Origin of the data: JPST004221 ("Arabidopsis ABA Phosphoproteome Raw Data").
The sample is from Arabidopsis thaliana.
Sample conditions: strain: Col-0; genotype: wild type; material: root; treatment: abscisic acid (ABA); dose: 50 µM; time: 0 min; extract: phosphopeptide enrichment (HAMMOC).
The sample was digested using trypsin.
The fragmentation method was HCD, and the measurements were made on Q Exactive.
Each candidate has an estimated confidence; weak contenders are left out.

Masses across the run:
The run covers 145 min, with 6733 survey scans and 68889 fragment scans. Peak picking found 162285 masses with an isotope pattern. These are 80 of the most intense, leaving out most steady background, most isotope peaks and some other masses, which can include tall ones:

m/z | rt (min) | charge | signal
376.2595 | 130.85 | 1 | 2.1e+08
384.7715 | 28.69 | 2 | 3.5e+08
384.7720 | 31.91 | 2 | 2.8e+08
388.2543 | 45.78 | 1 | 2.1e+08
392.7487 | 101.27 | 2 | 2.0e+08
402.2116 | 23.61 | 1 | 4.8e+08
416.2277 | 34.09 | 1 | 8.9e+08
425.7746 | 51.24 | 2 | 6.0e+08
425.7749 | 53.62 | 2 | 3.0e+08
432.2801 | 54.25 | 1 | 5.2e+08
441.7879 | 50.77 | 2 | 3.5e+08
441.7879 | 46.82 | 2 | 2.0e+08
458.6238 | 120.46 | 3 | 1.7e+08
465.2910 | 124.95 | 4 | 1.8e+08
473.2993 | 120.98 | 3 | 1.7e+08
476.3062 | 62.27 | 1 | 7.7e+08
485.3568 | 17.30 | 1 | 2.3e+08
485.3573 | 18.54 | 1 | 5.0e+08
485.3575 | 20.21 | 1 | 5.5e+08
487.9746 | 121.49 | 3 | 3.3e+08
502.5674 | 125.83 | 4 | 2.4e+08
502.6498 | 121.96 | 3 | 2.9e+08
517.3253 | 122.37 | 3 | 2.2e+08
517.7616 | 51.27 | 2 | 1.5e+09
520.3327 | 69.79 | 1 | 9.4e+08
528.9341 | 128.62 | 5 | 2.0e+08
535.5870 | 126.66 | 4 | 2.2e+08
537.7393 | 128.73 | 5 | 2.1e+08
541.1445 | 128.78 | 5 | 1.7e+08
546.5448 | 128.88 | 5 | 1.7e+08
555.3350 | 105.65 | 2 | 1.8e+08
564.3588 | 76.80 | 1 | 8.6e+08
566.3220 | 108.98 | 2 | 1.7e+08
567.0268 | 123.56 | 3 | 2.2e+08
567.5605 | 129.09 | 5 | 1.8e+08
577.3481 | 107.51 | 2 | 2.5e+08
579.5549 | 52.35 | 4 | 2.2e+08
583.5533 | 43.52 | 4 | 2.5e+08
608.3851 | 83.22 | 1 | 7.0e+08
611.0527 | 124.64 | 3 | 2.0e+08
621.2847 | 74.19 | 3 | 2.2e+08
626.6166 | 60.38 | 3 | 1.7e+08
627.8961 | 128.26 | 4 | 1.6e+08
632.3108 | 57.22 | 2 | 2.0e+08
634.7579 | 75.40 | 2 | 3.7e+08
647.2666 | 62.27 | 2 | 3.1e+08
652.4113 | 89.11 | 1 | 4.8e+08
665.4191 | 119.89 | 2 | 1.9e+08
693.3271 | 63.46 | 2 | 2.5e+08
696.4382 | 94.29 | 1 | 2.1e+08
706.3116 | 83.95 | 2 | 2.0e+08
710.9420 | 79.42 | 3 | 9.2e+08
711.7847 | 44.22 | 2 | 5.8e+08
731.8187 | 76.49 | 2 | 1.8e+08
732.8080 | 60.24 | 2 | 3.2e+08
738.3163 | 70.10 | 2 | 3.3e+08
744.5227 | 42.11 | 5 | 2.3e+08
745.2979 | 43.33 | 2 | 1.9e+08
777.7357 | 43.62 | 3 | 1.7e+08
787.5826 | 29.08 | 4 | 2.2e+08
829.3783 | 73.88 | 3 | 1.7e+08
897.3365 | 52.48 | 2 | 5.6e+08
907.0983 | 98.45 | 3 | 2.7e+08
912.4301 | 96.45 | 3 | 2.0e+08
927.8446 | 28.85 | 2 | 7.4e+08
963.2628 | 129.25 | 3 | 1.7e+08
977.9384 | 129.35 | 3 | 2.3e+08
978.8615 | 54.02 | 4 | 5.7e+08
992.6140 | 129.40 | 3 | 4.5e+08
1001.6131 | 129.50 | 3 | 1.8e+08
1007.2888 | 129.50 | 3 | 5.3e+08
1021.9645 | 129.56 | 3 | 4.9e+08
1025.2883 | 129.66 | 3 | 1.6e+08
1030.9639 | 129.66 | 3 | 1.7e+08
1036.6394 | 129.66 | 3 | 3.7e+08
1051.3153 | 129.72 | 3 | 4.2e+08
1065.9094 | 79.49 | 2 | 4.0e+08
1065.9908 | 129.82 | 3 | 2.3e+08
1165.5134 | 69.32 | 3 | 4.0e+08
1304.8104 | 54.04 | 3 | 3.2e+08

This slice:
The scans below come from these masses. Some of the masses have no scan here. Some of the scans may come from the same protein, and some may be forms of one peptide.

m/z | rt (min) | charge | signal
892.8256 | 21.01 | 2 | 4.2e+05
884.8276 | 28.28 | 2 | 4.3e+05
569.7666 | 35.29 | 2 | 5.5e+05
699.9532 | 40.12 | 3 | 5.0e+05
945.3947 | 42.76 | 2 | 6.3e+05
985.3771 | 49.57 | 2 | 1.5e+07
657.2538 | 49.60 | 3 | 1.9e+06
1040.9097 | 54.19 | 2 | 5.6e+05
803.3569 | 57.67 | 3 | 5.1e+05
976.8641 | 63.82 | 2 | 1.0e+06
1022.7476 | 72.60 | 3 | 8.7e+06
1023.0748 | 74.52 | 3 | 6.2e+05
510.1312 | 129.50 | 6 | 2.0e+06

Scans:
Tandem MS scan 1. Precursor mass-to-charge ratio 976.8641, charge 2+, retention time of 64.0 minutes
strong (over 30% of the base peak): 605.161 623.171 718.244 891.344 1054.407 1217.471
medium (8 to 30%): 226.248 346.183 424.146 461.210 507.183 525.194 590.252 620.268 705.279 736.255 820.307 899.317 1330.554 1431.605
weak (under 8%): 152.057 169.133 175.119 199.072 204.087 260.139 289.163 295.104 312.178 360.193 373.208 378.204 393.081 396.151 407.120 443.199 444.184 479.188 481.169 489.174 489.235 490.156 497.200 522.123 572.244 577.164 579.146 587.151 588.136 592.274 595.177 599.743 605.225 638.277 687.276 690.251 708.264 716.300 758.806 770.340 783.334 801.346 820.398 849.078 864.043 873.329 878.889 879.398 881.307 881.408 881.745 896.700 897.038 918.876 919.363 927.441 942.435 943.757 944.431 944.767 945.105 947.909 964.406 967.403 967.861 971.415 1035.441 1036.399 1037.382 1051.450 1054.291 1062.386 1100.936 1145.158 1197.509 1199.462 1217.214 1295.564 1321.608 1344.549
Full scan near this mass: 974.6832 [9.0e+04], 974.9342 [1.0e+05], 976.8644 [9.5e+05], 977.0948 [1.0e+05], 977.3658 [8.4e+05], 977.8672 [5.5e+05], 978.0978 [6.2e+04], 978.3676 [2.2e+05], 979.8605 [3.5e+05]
Rank 1: [-17.0265]-QNS[+79.9663]ETLYYADDEDGNR [0.99]
Fragment annotation: y1 +R 175.119 | y2 +N 289.163 | y3 +G 346.183 | y4 +D 461.210 | y5 +E 590.252 | y6 +D 705.279 | y7 +D 820.307 | y8 +A 891.344 | y9 +Y 1054.407 | y10 +Y 1217.471 | y11 +L 1330.554 | y12 +T 1431.605 | y12 2+ 716.300 | b3 +[-17.0265]-QNS[+79.9663] 393.081 | b4 +E 522.123 | b5 +T 623.171 | b6 +L 736.255 | b7 +Y 899.317 | b8 +Y 1062.386 | y4-H2O 443.199 | y4-NH3 444.184 | y5-H2O 572.244 | y6-H2O 687.276 | y8-H2O 873.329 | y9-H2O 1036.399 | y9-NH3 1037.382 | y10-H2O 1199.462 | b3-H3PO4 295.104 | b4-H3PO4 424.146 | b5-H3PO4 525.194 | b5-H2O 605.161 | b6-H3PO4 638.277 | b6-H2O 718.244 | b7-H3PO4 801.346 | b7-H2O 881.307 | b8-H3PO4 964.406 | b9-H3PO4 1035.441 | a5 595.177 | a6 708.264 | parent-H2O 2+ 967.861 | internal TLY-H2O 360.193 | internal TLY 378.204

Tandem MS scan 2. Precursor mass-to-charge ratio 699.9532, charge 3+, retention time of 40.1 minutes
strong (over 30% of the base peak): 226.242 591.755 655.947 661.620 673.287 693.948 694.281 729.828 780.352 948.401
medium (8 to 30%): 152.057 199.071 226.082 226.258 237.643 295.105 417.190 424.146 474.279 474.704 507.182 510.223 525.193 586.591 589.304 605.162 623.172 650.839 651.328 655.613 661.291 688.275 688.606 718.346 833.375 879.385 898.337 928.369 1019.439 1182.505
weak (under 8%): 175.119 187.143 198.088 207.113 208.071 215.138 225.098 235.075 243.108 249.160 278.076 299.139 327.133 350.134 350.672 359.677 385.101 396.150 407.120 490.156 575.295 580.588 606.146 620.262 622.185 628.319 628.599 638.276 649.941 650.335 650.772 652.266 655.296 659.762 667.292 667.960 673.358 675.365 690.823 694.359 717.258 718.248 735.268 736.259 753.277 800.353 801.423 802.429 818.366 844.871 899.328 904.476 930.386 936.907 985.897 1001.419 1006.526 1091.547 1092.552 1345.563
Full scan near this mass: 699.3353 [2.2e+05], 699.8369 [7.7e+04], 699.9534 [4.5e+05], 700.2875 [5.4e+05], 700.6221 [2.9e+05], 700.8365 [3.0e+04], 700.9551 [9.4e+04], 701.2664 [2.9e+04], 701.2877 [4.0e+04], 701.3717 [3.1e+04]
Rank 1: QNS[+79.9663]ETLYYADDEDGNRK [0.99]
Fragment annotation: y4 474.279 | y4 2+ 237.643 | y5 +D 589.304 | y6 +E 718.346 | y6 2+ 359.677 | y7 +D 833.375 | y7 2+ 417.190 | y8 +D 948.401 | y8 2+ 474.704 | y9 +A 1019.439 | y9 2+ 510.223 | y10 +Y 1182.505 | y10 2+ 591.755 | y11 +Y 1345.563 | y11 2+ 673.287 | y12 2+ +L 729.828 | y13 2+ +T 780.352 | y14 2+ +E 844.871 | y15 2+ +S[+79.9663] 928.369 | b2 +QN 243.108 | b6 753.277 | y6-H2O 2+ 350.672 | y8-H2O 930.386 | y9-H2O 1001.419 | y15-H3PO4 2+ 879.385 | b2-H2O 225.098 | b2-NH3 226.082 | b5-H2O 622.185 | b5-NH3 623.172 | b6-H2O 735.268 | b6-NH3 736.259 | b7-H3PO4 818.366 | b7-H2O 898.337 | parent-H3PO4 3+ 667.292 | parent-H2O 3+ 693.948 | parent-NH3 3+ 694.281 | internal TL-CO 187.143 | internal TL 215.138 | internal YY-CO 299.139 | internal YY 327.133 | internal YAD 350.134

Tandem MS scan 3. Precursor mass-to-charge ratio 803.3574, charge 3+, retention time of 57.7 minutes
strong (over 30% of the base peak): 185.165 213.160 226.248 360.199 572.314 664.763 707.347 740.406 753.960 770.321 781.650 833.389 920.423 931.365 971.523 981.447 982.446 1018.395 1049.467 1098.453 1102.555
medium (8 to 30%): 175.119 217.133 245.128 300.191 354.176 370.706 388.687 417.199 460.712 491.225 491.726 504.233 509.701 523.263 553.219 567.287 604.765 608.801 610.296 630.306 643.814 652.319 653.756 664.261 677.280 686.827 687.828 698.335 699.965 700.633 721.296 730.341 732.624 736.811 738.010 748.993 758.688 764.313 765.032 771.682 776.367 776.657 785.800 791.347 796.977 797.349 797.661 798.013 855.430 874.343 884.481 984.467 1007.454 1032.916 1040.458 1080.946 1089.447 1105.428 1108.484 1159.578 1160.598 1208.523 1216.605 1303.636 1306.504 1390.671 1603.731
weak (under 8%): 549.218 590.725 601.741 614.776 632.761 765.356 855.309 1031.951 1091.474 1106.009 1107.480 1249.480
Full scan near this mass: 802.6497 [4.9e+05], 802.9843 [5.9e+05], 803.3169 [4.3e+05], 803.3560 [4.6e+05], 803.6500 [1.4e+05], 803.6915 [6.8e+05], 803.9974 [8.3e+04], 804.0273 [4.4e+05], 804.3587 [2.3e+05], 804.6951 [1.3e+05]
Rank 1: VLSALRDESMGGSSSGS[+79.9663]PSYGQR [0.99]
Fragment annotation: y1 +R 175.119 | y3 +GQ 360.199 | y4 +Y 523.263 | y5 +S 610.296 | y6 +P 707.347 | y6 2+ 354.176 | y7 +S[+79.9663] 874.343 | y8 +G 931.365 | y9 +S 1018.395 | y9 2+ 509.701 | y10 +S 1105.428 | y10 2+ 553.219 | y12 +GS 1249.480 | y13 +G 1306.504 | y13 2+ 653.756 | y21 2+ 1098.453 | b2 +VL 213.160 | b3 +S 300.191 | b8 884.481 | b9 +S 971.523 | b10 +M 1102.555 | b11 +G 1159.578 | b12 +G 1216.605 | b12 2+ 608.801 | b13 +S 1303.636 | b13 2+ 652.319 | b14 +S 1390.671 | y7-H3PO4 776.367 | y7-H3PO4 2+ 388.687 | y8-H3PO4 833.389 | y8-H3PO4 2+ 417.199 | y9-H3PO4 920.423 | y9-H3PO4 2+ 460.712 | y10-H3PO4 1007.454 | y10-H3PO4 2+ 504.233 | y13-H3PO4 1208.523 | y13-H3PO4 2+ 604.765 | y21-H3PO4 2+ 1049.467 | y21-H2O 2+ 1089.447 | y22-H3PO4 2+ 1106.009 | b14-H2O 2+ 686.827 | b15-H2O 2+ 730.341 | b17-H3PO4 1603.731 | a2 185.165 | parent-H2O 3+ 797.349

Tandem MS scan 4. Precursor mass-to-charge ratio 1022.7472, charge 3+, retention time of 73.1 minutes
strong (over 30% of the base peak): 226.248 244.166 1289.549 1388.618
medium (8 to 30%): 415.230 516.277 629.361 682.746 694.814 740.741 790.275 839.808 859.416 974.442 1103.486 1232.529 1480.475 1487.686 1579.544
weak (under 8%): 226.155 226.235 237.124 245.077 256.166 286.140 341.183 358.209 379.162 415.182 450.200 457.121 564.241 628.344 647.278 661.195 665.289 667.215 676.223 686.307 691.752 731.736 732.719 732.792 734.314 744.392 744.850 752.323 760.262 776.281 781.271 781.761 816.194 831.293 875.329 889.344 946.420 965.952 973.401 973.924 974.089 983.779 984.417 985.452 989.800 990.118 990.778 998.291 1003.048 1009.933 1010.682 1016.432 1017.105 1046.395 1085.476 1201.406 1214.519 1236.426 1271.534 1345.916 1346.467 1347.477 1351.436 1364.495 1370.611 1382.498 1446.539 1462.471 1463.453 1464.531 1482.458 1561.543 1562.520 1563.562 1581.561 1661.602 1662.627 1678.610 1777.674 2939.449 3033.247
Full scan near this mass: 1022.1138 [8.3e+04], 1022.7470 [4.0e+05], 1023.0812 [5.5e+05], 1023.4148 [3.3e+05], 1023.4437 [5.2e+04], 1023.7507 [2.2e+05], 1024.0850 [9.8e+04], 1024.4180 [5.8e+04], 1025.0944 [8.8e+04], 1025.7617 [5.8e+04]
Rank 1: TYNANTSSS[+79.9663]DDDEVVVGEEDDDLTGNPK [0.55]; TYNANTSS[+79.9663]SDDDEVVVGEEDDDLTGNPK [0.40]
Fragment annotation, assuming the first: y2 +PK 244.166 | y3 +N 358.209 | y4 +G 415.230 | y5 +T 516.277 | y6 +L 629.361 | y7 +D 744.392 | y8 +D 859.416 | y9 +D 974.442 | y10 +E 1103.486 | y11 +E 1232.529 | y12 +G 1289.549 | y13 +V 1388.618 | y13 2+ 694.814 | y14 +V 1487.686 | b3 +TYN 379.162 | b4 +A 450.200 | b5 +N 564.241 | b6 +T 665.289 | b7 +S 752.323 | b12 1351.436 | b13 +E 1480.475 | b14 +V 1579.544 | b15 +V 1678.610 | b16 +V 1777.674 | y2-H2O 226.155 | y3-NH3 341.183 | y10-H2O 1085.476 | y11-H2O 1214.519 | y12-H2O 1271.534 | y13-H2O 1370.611 | b6-H2O 647.278 | b7-H2O 734.314 | b13-H3PO4 1382.498 | b13-H2O 1462.471 | b13-NH3 1463.453 | b14-H2O 1561.543 | b14-NH3 1562.520 | a2 237.124 | internal DE 245.077 | internal VVG 256.166 | internal VGE 286.140 | internal VGEE 415.182

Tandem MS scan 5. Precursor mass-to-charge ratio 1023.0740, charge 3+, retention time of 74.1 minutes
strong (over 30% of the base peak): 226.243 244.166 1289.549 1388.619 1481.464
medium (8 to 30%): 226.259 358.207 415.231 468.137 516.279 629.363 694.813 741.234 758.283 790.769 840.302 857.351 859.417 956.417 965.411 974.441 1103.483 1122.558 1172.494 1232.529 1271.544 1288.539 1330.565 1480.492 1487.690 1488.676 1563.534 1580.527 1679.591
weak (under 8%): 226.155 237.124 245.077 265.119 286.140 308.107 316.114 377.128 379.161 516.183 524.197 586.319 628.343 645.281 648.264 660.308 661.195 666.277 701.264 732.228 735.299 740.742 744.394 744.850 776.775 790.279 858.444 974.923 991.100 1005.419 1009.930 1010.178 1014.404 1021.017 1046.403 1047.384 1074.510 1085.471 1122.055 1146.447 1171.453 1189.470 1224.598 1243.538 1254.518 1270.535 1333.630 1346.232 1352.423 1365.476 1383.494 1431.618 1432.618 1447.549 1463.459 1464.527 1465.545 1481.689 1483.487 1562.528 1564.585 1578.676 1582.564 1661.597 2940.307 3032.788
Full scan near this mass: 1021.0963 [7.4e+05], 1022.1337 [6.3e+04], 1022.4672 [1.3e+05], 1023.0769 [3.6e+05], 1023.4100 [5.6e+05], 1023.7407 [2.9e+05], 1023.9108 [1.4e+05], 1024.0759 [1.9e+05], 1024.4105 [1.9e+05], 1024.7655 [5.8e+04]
Rank 1: TYNAN[+0.9840]TS[+79.9663]SSDDDEVVVGEEDDDLTGNPK [0.85]
Fragment annotation: y2 +PK 244.166 | y3 +N 358.207 | y4 +G 415.231 | y5 +T 516.279 | y6 +L 629.363 | y7 +D 744.394 | y8 +D 859.417 | y9 +D 974.441 | y10 +E 1103.483 | y11 +E 1232.529 | y12 +G 1289.549 | y12 2+ 645.281 | y13 +V 1388.619 | y13 2+ 694.813 | y14 +V 1487.690 | b2 +TY 265.119 | b3 +N 379.161 | b6 +AN[+0.9840]T 666.277 | b12 1352.423 | b13 +E 1481.464 | b14 +V 1580.527 | b15 +V 1679.591 | y2-H2O 226.155 | y10-H2O 1085.471 | y12-H2O 1271.544 | b6-H2O 648.264 | b7-H3PO4 735.299 | b13-H3PO4 1383.494 | b13-H2O 1463.459 | b14-H2O 1562.528 | b15-H2O 1661.597 | a2 237.124 | internal DE 245.077 | internal VGE 286.140 | internal GEE 316.114 | b14-H2O 13C 1563.534

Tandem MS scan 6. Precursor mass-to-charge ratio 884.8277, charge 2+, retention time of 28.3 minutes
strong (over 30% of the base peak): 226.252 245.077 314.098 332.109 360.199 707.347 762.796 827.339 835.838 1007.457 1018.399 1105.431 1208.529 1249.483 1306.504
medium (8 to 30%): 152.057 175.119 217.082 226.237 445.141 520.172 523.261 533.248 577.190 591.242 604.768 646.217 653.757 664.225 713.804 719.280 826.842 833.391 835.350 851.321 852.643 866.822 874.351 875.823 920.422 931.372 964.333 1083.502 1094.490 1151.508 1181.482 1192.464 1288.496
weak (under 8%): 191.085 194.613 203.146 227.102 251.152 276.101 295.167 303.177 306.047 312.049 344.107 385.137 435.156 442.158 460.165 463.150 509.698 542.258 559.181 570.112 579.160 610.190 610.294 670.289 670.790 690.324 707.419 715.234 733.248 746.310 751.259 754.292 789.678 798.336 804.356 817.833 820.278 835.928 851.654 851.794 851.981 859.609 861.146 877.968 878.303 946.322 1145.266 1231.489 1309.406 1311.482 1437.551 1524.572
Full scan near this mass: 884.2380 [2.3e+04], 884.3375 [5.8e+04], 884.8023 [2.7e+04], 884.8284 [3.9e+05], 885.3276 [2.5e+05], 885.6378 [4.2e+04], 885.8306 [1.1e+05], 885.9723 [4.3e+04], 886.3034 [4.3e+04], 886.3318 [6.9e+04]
Relative to scan 3, the neutral mass is about 639.41 Da lighter. Shared peaks include scan 3's y7, y8, y9, y9 2+, y10, y12, y13 and y13 2+. Moved by the same mass: that scan's b8 to 245.077 (b2 here), b9 to 332.109 (b3 here), b10 to 463.150 (b4 here), b11 to 520.172 (b5 here), b12 to 577.190 (b6 here).
Rank 1: DESMGGSSSGS[+79.9663]PSYGQR [0.99]
Fragment annotation: y1 +R 175.119 | y2 +Q 303.177 | y3 +G 360.199 | y4 +Y 523.261 | y5 +S 610.294 | y6 +P 707.347 | y7 +S[+79.9663] 874.351 | y8 +G 931.372 | y9 +S 1018.399 | y9 2+ 509.698 | y10 +S 1105.431 | y11 +S 1192.464 | y12 +G 1249.483 | y13 +G 1306.504 | y13 2+ 653.757 | y14 +M 1437.551 | y14 2+ 719.280 | y15 +S 1524.572 | y15 2+ 762.796 | b2 +DE 245.077 | b3 +S 332.109 | b4 +M 463.150 | b5 +G 520.172 | b6 +G 577.190 | b7 +S 664.225 | b8 +S 751.259 | y6-NH3 690.324 | y8-H3PO4 833.391 | y9-H3PO4 920.422 | y10-H3PO4 1007.457 | y11-H3PO4 1094.490 | y12-H3PO4 1151.508 | y13-H3PO4 1208.529 | y13-H2O 1288.496 | y13-H3PO4 2+ 604.768 | y14-H3PO4 2+ 670.289 | y15-H3PO4 2+ 713.804 | b3-H2O 314.098 | b4-H2O 445.141 | b6-H2O 559.181 | b7-H2O 646.217 | b8-H2O 733.248 | b9-H2O 820.278 | b11-H3PO4 964.333 | b14-H3PO4 1311.482 | a2 217.082 | a4 435.156 | parent-H3PO4 2+ 835.838 | parent-H2O 2+ 875.823 | internal SMG 276.101 | y14-H3PO4 2+ 13C 670.790

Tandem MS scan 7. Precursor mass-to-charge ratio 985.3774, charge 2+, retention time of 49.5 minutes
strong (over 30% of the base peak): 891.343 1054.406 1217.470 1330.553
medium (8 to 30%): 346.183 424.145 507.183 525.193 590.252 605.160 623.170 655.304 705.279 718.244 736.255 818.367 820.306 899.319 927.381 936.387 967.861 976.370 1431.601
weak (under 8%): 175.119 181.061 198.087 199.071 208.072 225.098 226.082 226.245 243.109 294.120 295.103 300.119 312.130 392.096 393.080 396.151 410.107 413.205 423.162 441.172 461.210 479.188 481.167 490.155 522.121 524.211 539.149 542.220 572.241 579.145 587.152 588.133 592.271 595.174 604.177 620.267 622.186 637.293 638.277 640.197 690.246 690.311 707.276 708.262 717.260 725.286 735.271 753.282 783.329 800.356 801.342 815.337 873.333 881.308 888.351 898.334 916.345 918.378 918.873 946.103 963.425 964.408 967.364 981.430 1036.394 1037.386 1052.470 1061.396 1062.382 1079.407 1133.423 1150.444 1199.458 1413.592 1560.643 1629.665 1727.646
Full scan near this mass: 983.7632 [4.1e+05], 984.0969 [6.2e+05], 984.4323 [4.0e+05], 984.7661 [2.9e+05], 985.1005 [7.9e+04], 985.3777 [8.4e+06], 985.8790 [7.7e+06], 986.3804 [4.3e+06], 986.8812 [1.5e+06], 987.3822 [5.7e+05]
Against scan 1, this peptide measures about 17.03 Da heavier. The peaks in common include scan 1's y5, y6, y7, y8, y9, y10, y11 and y12. Moved by the same mass: scan 1's b3 to 410.107, b4 to 539.149, b5 to 640.197, b6 to 753.282, b7 to 916.345.
Rank 1: QNS[+79.9663]ETLYYADDEDGNR [0.99]
Fragment annotation: y1 +R 175.119 | y3 +GN 346.183 | y4 +D 461.210 | y5 +E 590.252 | y6 +D 705.279 | y7 +D 820.306 | y8 +A 891.343 | y9 +Y 1054.406 | y10 +Y 1217.470 | y11 +L 1330.553 | y12 +T 1431.601 | y13 +E 1560.643 | y14 +S[+79.9663] 1727.646 | b2 +QN 243.109 | b3 +S[+79.9663] 410.107 | b4 +E 539.149 | b5 +T 640.197 | b6 +L 753.282 | b7 +Y 916.345 | b8 +Y 1079.407 | b9 +A 1150.444 | y5-H2O 572.241 | y8-H2O 873.333 | y9-H2O 1036.394 | y9-NH3 1037.386 | y10-H2O 1199.458 | y12-H2O 1413.592 | y14-H3PO4 1629.665 | y14-H3PO4 2+ 815.337 | b2-H2O 225.098 | b2-NH3 226.082 | b3-H3PO4 312.130 | b3-H2O 392.096 | b3-NH3 393.080 | b4-H3PO4 441.172 | b4-NH3 522.121 | b5-H3PO4 542.220 | b5-H2O 622.186 | b5-NH3 623.170 | b6-H3PO4 655.304 | b6-H2O 735.271 | b6-NH3 736.255 | b7-H3PO4 818.367 | b7-H2O 898.334 | b7-NH3 899.319 | b8-H3PO4 981.430 | b8-H2O 1061.396 | b8-NH3 1062.382 | b9-H3PO4 1052.470 | b9-NH3 1133.423 | a6 725.286 | a7 888.351 | parent-H3PO4 2+ 936.387 | parent-H2O 2+ 976.370

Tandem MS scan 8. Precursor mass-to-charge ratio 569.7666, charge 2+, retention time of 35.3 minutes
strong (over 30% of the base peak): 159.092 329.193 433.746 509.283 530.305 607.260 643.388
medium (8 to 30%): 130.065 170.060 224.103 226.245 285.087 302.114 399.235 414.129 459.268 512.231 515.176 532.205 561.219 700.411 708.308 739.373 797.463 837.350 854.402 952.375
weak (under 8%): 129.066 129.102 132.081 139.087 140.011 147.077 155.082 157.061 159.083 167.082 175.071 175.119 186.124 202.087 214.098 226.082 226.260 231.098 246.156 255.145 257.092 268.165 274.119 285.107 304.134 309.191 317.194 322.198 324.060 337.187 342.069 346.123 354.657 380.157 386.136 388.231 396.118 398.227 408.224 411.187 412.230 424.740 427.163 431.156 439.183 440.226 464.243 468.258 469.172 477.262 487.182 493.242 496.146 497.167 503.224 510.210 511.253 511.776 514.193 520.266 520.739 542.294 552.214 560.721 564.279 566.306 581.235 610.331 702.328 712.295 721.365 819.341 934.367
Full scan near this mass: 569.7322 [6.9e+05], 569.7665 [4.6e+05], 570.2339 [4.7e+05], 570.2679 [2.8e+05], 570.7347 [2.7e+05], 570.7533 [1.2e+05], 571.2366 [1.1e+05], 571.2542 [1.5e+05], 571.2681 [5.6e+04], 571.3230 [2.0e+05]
Rank 1: SSS[+79.9663]PGLAAAAAR [0.99]
Fragment annotation: y1 +R 175.119 | y2 +A 246.156 | y3 +A 317.194 | y4 +A 388.231 | y5 +A 459.268 | y6 +A 530.305 | y7 +L 643.388 | y7 2+ 322.198 | y8 +G 700.411 | y9 +P 797.463 | y9 2+ 399.235 | b2 +SS 175.071 | b3 +S[+79.9663] 342.069 | b5 +PG 496.146 | y10-H3PO4 2+ 433.746 | y11-H3PO4 2+ 477.262 | b2-H2O 157.061 | b3-H2O 324.060 | b6-H3PO4 511.253 | a2 147.077 | internal PGL 268.165

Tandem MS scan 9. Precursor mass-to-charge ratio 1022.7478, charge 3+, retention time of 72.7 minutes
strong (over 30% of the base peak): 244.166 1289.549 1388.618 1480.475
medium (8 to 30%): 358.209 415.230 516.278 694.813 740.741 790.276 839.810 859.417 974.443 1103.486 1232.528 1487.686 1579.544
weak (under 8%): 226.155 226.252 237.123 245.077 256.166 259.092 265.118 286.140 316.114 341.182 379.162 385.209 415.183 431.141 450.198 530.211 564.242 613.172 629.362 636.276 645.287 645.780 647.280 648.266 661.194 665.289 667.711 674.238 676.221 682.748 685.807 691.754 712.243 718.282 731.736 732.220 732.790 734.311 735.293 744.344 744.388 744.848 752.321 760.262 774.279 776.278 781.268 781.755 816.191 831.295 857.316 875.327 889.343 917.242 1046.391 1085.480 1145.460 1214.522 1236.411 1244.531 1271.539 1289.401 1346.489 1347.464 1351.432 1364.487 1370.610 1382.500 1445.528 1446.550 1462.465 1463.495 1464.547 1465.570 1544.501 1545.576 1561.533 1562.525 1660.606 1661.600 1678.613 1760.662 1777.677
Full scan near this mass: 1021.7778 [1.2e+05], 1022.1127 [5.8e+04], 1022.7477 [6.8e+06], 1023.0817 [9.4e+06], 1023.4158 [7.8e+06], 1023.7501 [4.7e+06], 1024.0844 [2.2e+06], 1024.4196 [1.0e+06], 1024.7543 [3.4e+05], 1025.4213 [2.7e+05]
Against scan 5, the neutral mass is about 0.98 Da lighter. Shared peaks include scan 5's y8, y9, y10, y11, y12, y13, y13 2+ and y14. Moved by the same mass: that scan's b6 to 665.289, b12 to 1351.432, b13 to 1480.475, b14 to 1579.544, b15 to 1678.613.
Rank 1: TYNANTSSS[+79.9663]DDDEVVVGEEDDDLTGNPK [0.55]; TYNANTSS[+79.9663]SDDDEVVVGEEDDDLTGNPK [0.40]
Fragment annotation, assuming the first: y2 +PK 244.166 | y3 +N 358.209 | y4 +G 415.230 | y5 +T 516.278 | y6 +L 629.362 | y7 +D 744.388 | y8 +D 859.417 | y9 +D 974.443 | y10 +E 1103.486 | y11 +E 1232.528 | y12 +G 1289.549 | y13 +V 1388.618 | y13 2+ 694.813 | y14 +V 1487.686 | y14 2+ 744.344 | b2 +TY 265.118 | b3 +N 379.162 | b4 +A 450.198 | b5 +N 564.242 | b6 +T 665.289 | b7 +S 752.321 | b11 1236.411 | b12 +D 1351.432 | b13 +E 1480.475 | b14 +V 1579.544 | b15 +V 1678.613 | b16 +V 1777.677 | y2-H2O 226.155 | y3-NH3 341.182 | y10-H2O 1085.480 | y11-H2O 1214.522 | y12-H2O 1271.539 | y12-H2O 2+ 636.276 | y13-H2O 1370.610 | y13-H2O 2+ 685.807 | b6-H2O 647.280 | b6-NH3 648.266 | b7-H2O 734.311 | b7-NH3 735.293 | b13-H3PO4 1382.500 | b13-H2O 1462.465 | b14-H2O 1561.533 | b14-NH3 1562.525 | b15-H2O 1660.606 | b16-NH3 1760.662 | a2 237.123 | internal DE 245.077 | internal VVG 256.166 | internal EE 259.092 | internal VGE 286.140 | internal GEE 316.114 | internal VVGE 385.209 | internal VGEE 415.183 | internal GEED 431.141 | y14 2+ 13C 744.848 | b15-H2O 13C 1661.600

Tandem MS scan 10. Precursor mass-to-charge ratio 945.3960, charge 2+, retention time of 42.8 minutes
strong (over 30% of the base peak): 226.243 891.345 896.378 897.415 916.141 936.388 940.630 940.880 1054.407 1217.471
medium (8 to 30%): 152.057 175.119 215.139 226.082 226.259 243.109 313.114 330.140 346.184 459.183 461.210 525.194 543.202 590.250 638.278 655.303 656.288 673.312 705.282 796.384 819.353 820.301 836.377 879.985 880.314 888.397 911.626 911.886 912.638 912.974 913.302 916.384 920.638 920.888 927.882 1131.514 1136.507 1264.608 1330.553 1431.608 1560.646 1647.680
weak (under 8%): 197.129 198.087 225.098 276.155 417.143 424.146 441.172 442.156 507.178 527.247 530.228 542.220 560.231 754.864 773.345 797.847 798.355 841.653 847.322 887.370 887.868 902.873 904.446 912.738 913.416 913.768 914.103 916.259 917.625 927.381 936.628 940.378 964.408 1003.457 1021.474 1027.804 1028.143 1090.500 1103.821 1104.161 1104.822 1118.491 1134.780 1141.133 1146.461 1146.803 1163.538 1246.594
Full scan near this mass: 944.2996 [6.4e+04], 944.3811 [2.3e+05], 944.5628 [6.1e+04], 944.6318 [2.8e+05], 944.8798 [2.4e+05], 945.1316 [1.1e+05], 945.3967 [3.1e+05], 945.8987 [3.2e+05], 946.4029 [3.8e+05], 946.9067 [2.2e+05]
Relative to scan 7, this peptide measures about 79.96 Da lighter. Recurring here: scan 7's y6, y7, y8, y9, y10, y11, y12 and y13. Moved by the same mass: that scan's b3 to 330.140, b4 to 459.183, b5 to 560.231, b6 to 673.312, b7 to 836.377.
Rank 1: QNSETLYYADDEDGNR [0.99]
Fragment annotation: y1 +R 175.119 | y3 +GN 346.184 | y4 +D 461.210 | y5 +E 590.250 | y6 +D 705.282 | y7 +D 820.301 | y8 +A 891.345 | y9 +Y 1054.407 | y10 +Y 1217.471 | y11 +L 1330.553 | y12 +T 1431.608 | y13 +E 1560.646 | y14 +S 1647.680 | b2 +QN 243.109 | b3 +S 330.140 | b4 +E 459.183 | b5 +T 560.231 | b6 +L 673.312 | b7 +Y 836.377 | b2-H2O 225.098 | b2-NH3 226.082 | b3-NH3 313.114 | b4-H2O 441.172 | b4-NH3 442.156 | b5-H2O 542.220 | b5-NH3 543.202 | b6-H2O 655.303 | b6-NH3 656.288 | b7-NH3 819.353 | parent-H2O 2+ 936.388 | internal TL-H2O 197.129 | internal TL 215.139

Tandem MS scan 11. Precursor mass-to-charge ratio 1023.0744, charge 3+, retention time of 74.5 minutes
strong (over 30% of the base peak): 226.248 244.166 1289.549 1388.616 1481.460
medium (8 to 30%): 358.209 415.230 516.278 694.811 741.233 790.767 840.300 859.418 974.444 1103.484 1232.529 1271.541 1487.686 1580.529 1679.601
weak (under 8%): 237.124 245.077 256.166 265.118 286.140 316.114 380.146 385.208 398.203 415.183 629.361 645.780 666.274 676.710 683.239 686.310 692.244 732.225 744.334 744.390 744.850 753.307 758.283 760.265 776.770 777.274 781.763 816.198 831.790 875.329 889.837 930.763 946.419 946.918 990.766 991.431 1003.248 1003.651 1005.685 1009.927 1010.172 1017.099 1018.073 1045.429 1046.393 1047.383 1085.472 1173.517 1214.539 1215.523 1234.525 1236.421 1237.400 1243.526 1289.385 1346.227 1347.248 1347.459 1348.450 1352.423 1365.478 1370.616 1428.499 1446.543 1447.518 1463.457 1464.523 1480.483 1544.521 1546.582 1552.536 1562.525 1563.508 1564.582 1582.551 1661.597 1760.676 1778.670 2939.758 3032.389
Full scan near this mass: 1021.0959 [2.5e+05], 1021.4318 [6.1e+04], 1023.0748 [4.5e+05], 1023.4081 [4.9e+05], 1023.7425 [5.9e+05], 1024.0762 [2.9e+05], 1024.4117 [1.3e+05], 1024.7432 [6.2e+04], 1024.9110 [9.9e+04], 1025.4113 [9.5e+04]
Same precursor as scan 5 and at about the same time. A modification may sit on another residue here, which would move the fragments between the two sites. Recurring here: scan 5's y8, y9, y10, y11, y12, y13, y13 2+ and y14.
Rank 1: TYN[+0.9840]ANT[+79.9663]SSSDDDEVVVGEEDDDLTGNPK [0.85]; TYNAN[+0.9840]T[+79.9663]SSSDDDEVVVGEEDDDLTGNPK [0.05]
Fragment annotation, assuming the first: y2 +PK 244.166 | y3 +N 358.209 | y4 +G 415.230 | y5 +T 516.278 | y6 +L 629.361 | y7 +D 744.390 | y8 +D 859.418 | y9 +D 974.444 | y10 +E 1103.484 | y11 +E 1232.529 | y12 +G 1289.549 | y13 +V 1388.616 | y13 2+ 694.811 | y14 +V 1487.686 | b2 +TY 265.118 | b3 +N[+0.9840] 380.146 | b11 1237.400 | b12 +D 1352.423 | b13 +E 1481.460 | b14 +V 1580.529 | b15 +V 1679.601 | b16 +V 1778.670 | y4-NH3 398.203 | y10-H2O 1085.472 | y12-H2O 1271.541 | y13-H2O 1370.616 | b13-H2O 1463.457 | b14-H2O 1562.525 | b14-NH3 1563.508 | b15-H2O 1661.597 | a2 237.124 | a14 1552.536 | internal DE 245.077 | internal VVG 256.166 | internal VGE 286.140 | internal GEE 316.114 | internal VVGE 385.208 | internal VGEE 415.183

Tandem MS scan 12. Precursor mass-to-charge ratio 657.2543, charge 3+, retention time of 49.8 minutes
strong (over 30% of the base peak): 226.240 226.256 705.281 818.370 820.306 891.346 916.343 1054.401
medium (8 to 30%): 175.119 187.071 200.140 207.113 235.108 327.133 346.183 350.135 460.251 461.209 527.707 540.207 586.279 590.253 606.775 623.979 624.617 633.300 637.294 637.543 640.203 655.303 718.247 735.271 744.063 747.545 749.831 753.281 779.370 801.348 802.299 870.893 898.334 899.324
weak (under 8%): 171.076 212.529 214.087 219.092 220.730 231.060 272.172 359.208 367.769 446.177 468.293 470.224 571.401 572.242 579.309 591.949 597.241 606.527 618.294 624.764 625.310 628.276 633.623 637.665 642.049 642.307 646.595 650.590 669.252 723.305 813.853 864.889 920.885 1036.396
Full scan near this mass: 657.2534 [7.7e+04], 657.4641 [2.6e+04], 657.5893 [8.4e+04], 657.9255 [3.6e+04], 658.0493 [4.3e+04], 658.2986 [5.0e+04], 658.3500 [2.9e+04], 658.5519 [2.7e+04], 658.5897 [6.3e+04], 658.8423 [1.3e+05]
The same neutral mass as scan 7, in a different charge state and at about the same time. Recurring here: that scan's y1, y3, y4, y5, y6, y7, y8 and y9.
Rank 1: QNS[+79.9663]ETLYYADDEDGNR [0.75]; QNSET[+79.9663]LYYADDEDGNR [0.25]
Fragment annotation, assuming the first: y1 +R 175.119 | y3 +GN 346.183 | y4 +D 461.209 | y5 +E 590.253 | y6 +D 705.281 | y7 +D 820.306 | y8 +A 891.346 | y8 2+ 446.177 | y9 +Y 1054.401 | y9 2+ 527.707 | b5 640.203 | b6 +L 753.281 | b7 +Y 916.343 | y5-H2O 572.242 | y7-H2O 802.299 | y9-H2O 1036.396 | b6-H3PO4 655.303 | b6-H2O 735.271 | b7-H3PO4 818.370 | b7-H2O 898.334 | b7-NH3 899.324 | internal AD 187.071 | internal YA-CO 207.113 | internal DD 231.060 | internal YA 235.108 | internal YY 327.133 | internal YAD 350.135

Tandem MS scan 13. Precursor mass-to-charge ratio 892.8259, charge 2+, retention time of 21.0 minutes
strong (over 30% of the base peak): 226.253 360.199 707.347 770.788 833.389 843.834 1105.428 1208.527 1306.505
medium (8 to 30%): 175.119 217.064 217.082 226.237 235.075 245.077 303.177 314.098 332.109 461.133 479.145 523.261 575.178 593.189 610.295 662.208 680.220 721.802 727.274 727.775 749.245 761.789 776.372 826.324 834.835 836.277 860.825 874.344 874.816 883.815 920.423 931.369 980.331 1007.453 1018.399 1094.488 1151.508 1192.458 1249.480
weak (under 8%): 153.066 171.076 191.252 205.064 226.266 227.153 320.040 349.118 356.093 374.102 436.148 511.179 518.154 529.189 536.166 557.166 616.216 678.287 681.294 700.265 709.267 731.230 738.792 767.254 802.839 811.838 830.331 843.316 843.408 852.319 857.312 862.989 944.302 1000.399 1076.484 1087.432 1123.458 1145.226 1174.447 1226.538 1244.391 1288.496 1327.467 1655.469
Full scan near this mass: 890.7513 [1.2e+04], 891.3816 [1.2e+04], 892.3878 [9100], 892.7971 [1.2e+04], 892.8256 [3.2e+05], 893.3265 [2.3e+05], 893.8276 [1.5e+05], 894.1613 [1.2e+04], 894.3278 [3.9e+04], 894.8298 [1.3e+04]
Relative to scan 6, this peptide measures about 16.00 Da heavier. Shared peaks include scan 6's y6, y7, y8, y9, y10, y11, y12 and y13. Moved by the same mass: that scan's b4 to 479.145, b5 to 536.166, b6 to 593.189, b7 to 680.220, b8 to 767.254.
Rank 1: DESM[+15.9949]GGSSSGS[+79.9663]PSYGQR [0.99]
Fragment annotation: y1 +R 175.119 | y2 +Q 303.177 | y3 +G 360.199 | y4 +Y 523.261 | y5 +S 610.295 | y6 +P 707.347 | y7 +S[+79.9663] 874.344 | y8 +G 931.369 | y9 +S 1018.399 | y10 +S 1105.428 | y11 +S 1192.458 | y12 +G 1249.480 | y13 +G 1306.505 | y14 2+ +M[+15.9949] 727.274 | y15 2+ +S 770.788 | b2 +DE 245.077 | b3 +S 332.109 | b4 +M[+15.9949] 479.145 | b5 +G 536.166 | b6 +G 593.189 | b7 +S 680.220 | b8 +S 767.254 | y7-H3PO4 776.372 | y7-NH3 857.312 | y8-H3PO4 833.389 | y9-H3PO4 920.423 | y10-H3PO4 1007.453 | y11-H3PO4 1094.488 | y11-H2O 1174.447 | y12-H3PO4 1151.508 | y13-H3PO4 1208.527 | y13-H2O 1288.496 | y14-H3PO4 2+ 678.287 | y15-H3PO4 2+ 721.802 | y15-CH4SO 2+ 738.792 | y15-H2O 2+ 761.789 | b3-H2O 314.098 | b4-H2O 461.133 | b5-H2O 518.154 | b6-CH4SO 529.189 | b6-H2O 575.178 | b7-H2O 662.208 | b8-H2O 749.245 | b9-H2O 836.277 | b11-H3PO4 980.331 | b14-H3PO4 1327.467 | a2 217.082 | parent-H3PO4 2+ 843.834 | parent-CH4SO 2+ 860.825 | parent-H2O 2+ 883.815 | internal M[+15.9949]G 205.064 | internal SM[+15.9949]-H2O 217.064 | internal SM[+15.9949] 235.075 | internal SM[+15.9949]GG 349.118 | y14 2+ 13C 727.775

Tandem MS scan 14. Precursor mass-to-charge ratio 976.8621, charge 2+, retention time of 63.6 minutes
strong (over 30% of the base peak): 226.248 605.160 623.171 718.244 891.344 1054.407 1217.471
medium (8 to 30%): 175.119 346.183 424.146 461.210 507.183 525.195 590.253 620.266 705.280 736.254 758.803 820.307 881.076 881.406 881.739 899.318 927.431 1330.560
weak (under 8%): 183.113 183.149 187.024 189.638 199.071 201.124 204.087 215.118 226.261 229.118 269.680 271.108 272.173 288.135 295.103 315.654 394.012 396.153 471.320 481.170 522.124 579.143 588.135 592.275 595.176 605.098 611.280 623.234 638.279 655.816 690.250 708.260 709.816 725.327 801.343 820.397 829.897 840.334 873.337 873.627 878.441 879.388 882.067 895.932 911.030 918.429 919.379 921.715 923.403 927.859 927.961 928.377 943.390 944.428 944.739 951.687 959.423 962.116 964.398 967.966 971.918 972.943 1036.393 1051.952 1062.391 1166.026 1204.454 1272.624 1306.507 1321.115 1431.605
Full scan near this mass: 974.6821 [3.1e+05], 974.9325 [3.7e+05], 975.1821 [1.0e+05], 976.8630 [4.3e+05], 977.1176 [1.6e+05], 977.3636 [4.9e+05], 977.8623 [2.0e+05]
The same precursor as scan 1 and at about the same time. Recurring here: that scan's y5, y6, y7, y8, y9, y10, y11 and y12.
Rank 1: [-17.0265]-QNS[+79.9663]ETLYYADDEDGNR [0.99]
Fragment annotation: y1 +R 175.119 | y3 +GN 346.183 | y4 +D 461.210 | y5 +E 590.253 | y6 +D 705.280 | y7 +D 820.307 | y8 +A 891.344 | y9 +Y 1054.407 | y10 +Y 1217.471 | y11 +L 1330.560 | y12 +T 1431.605 | b4 522.124 | b5 +T 623.171 | b6 +L 736.254 | b7 +Y 899.318 | b8 +Y 1062.391 | y8-H2O 873.337 | y9-H2O 1036.393 | b3-H3PO4 295.103 | b4-H3PO4 424.146 | b5-H3PO4 525.195 | b5-H2O 605.160 | b6-H3PO4 638.279 | b6-H2O 718.244 | b7-H3PO4 801.343 | b8-H3PO4 964.398 | a5 595.176 | a6 708.260

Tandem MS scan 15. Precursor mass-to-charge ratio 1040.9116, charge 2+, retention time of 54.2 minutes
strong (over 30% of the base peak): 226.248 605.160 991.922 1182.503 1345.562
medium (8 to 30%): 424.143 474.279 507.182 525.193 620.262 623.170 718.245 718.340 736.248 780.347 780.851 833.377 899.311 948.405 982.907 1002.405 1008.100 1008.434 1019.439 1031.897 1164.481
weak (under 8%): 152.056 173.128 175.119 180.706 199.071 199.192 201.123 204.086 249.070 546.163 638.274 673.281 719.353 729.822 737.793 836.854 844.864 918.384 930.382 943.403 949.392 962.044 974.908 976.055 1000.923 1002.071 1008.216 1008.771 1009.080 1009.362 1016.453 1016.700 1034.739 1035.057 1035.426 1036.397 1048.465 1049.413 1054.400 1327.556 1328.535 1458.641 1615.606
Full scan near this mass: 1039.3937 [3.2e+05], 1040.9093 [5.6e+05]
Relative to scan 2, this peptide measures about 17.03 Da lighter. Recurring here: that scan's y8, y9, y10, y11, y11 2+, y12 2+, y13 2+ and y14 2+. Shifted by that mass: scan 2's b6 to 736.248.
Rank 1: [-17.0265]-QNS[+79.9663]ETLYYADDEDGNRK [0.99]
Fragment annotation: y4 474.279 | y6 +ED 718.340 | y7 +D 833.377 | y8 +D 948.405 | y9 +A 1019.439 | y10 +Y 1182.503 | y11 +Y 1345.562 | y11 2+ 673.281 | y12 +L 1458.641 | y12 2+ 729.822 | y13 2+ +T 780.347 | y14 2+ +E 844.864 | b5 623.170 | b6 +L 736.248 | b7 +Y 899.311 | y8-H2O 930.382 | y9-NH3 1002.405 | y10-H2O 1164.481 | y11-H2O 1327.556 | y11-NH3 1328.535 | b4-H3PO4 424.143 | b5-H3PO4 525.193 | b5-H2O 605.160 | b6-H3PO4 638.274 | b6-H2O 718.245 | b9-H3PO4 1035.426 | parent-H3PO4 2+ 991.922 | parent-H2O 2+ 1031.897 | y13 2+ 13C 780.851

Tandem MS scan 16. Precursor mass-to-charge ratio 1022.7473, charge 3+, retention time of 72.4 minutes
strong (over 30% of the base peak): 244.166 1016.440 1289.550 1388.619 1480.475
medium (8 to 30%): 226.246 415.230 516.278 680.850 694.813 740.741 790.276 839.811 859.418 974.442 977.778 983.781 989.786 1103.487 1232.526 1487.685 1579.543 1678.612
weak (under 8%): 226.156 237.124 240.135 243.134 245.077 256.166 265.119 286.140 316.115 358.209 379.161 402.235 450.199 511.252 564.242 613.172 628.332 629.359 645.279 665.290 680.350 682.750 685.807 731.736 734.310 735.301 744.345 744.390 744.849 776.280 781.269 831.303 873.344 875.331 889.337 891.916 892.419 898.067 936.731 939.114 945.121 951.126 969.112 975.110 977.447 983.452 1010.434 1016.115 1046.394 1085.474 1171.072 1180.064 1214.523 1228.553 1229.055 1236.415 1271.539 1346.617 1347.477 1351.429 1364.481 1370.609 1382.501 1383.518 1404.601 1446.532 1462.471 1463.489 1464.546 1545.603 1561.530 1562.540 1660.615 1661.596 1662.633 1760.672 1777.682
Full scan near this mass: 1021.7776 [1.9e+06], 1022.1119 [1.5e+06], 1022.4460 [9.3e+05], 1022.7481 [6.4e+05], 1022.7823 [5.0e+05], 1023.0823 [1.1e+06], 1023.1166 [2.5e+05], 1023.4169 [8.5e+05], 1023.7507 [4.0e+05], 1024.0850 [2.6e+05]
Rank 1: TYNANTSSS[+79.9663]DDDEVVVGEEDDDLTGNPK [0.35]; TYNANTSS[+79.9663]SDDDEVVVGEEDDDLTGNPK [0.35]; TYNANTS[+79.9663]SSDDDEVVVGEEDDDLTGNPK [0.30]
Fragment annotation, assuming the first: y2 +PK 244.166 | y3 +N 358.209 | y4 +G 415.230 | y5 +T 516.278 | y6 +L 629.359 | y7 +D 744.390 | y8 +D 859.418 | y9 +D 974.442 | y10 +E 1103.487 | y11 +E 1232.526 | y12 +G 1289.550 | y12 2+ 645.279 | y13 +V 1388.619 | y13 2+ 694.813 | y14 +V 1487.685 | y14 2+ 744.345 | b2 +TY 265.119 | b3 +N 379.161 | b4 +A 450.199 | b5 +N 564.242 | b6 +T 665.290 | b11 1236.415 | b12 +D 1351.429 | b13 +E 1480.475 | b14 +V 1579.543 | b15 +V 1678.612 | b16 +V 1777.682 | y2-H2O 226.156 | y10-H2O 1085.474 | y11-H2O 1214.523 | y12-H2O 1271.539 | y13-H2O 1370.609 | y13-H2O 2+ 685.807 | b7-H2O 734.310 | b7-NH3 735.301 | b13-H3PO4 1382.501 | b13-H2O 1462.471 | b14-H2O 1561.530 | b15-H2O 1660.615 | b15-NH3 1661.596 | a2 237.124 | internal DE 245.077 | internal VVG 256.166 | internal VGE 286.140 | internal GEE 316.115 | b14-H2O 13C 1562.540

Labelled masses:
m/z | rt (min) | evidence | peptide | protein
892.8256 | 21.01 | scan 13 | DESM[+15.9949]GGSSSGS[+79.9663]PSYGQR | EXO70F1
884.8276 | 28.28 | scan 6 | DESMGGSSSGS[+79.9663]PSYGQR | EXO70F1
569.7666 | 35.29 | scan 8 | SSS[+79.9663]PGLAAAAAR | RING-type domain-containing protein (A0A654EU98)
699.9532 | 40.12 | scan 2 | QNS[+79.9663]ETLYYADDEDGNRK | RING-type domain-containing protein (A0A654EU98)
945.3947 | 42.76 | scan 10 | QNSETLYYADDEDGNR | RING-type domain-containing protein (A0A654EU98)
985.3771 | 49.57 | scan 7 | QNS[+79.9663]ETLYYADDEDGNR | RING-type domain-containing protein (A0A654EU98)
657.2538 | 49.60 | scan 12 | QNS[+79.9663]ETLYYADDEDGNR (site uncertain) | RING-type domain-containing protein (A0A654EU98)
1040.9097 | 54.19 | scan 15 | [-17.0265]-QNS[+79.9663]ETLYYADDEDGNRK | RING-type domain-containing protein (A0A654EU98)
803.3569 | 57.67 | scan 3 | VLSALRDESMGGSSSGS[+79.9663]PSYGQR | EXO70F1
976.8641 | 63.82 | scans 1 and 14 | [-17.0265]-QNS[+79.9663]ETLYYADDEDGNR | RING-type domain-containing protein (A0A654EU98)
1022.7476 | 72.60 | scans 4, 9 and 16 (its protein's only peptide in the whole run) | TYNANTSSS[+79.9663]DDDEVVVGEEDDDLTGNPK (site uncertain) | T6D22.8 (Q9LN08) (rests on one peptide)
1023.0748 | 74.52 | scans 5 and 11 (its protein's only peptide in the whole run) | TYNAN[+0.9840]TS[+79.9663]SSDDDEVVVGEEDDDLTGNPK | T6D22.8 (Q9LN08) (rests on one peptide)
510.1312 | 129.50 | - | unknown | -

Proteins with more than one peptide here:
- Scans 1, 2, 7, 8, 10, 12, 14 and 15: 3 peptides of RING-type domain-containing protein (AN1_LOCUS7867, A0A654EU98). These scans cover residues 211-222 and 231-247 of its 611 residues.
- Scans 3, 6 and 13: 2 peptides of Exocyst subunit Exo70 family protein (EXO70F1, F4K8Y6). These scans cover residues 558-580 of its 683 residues.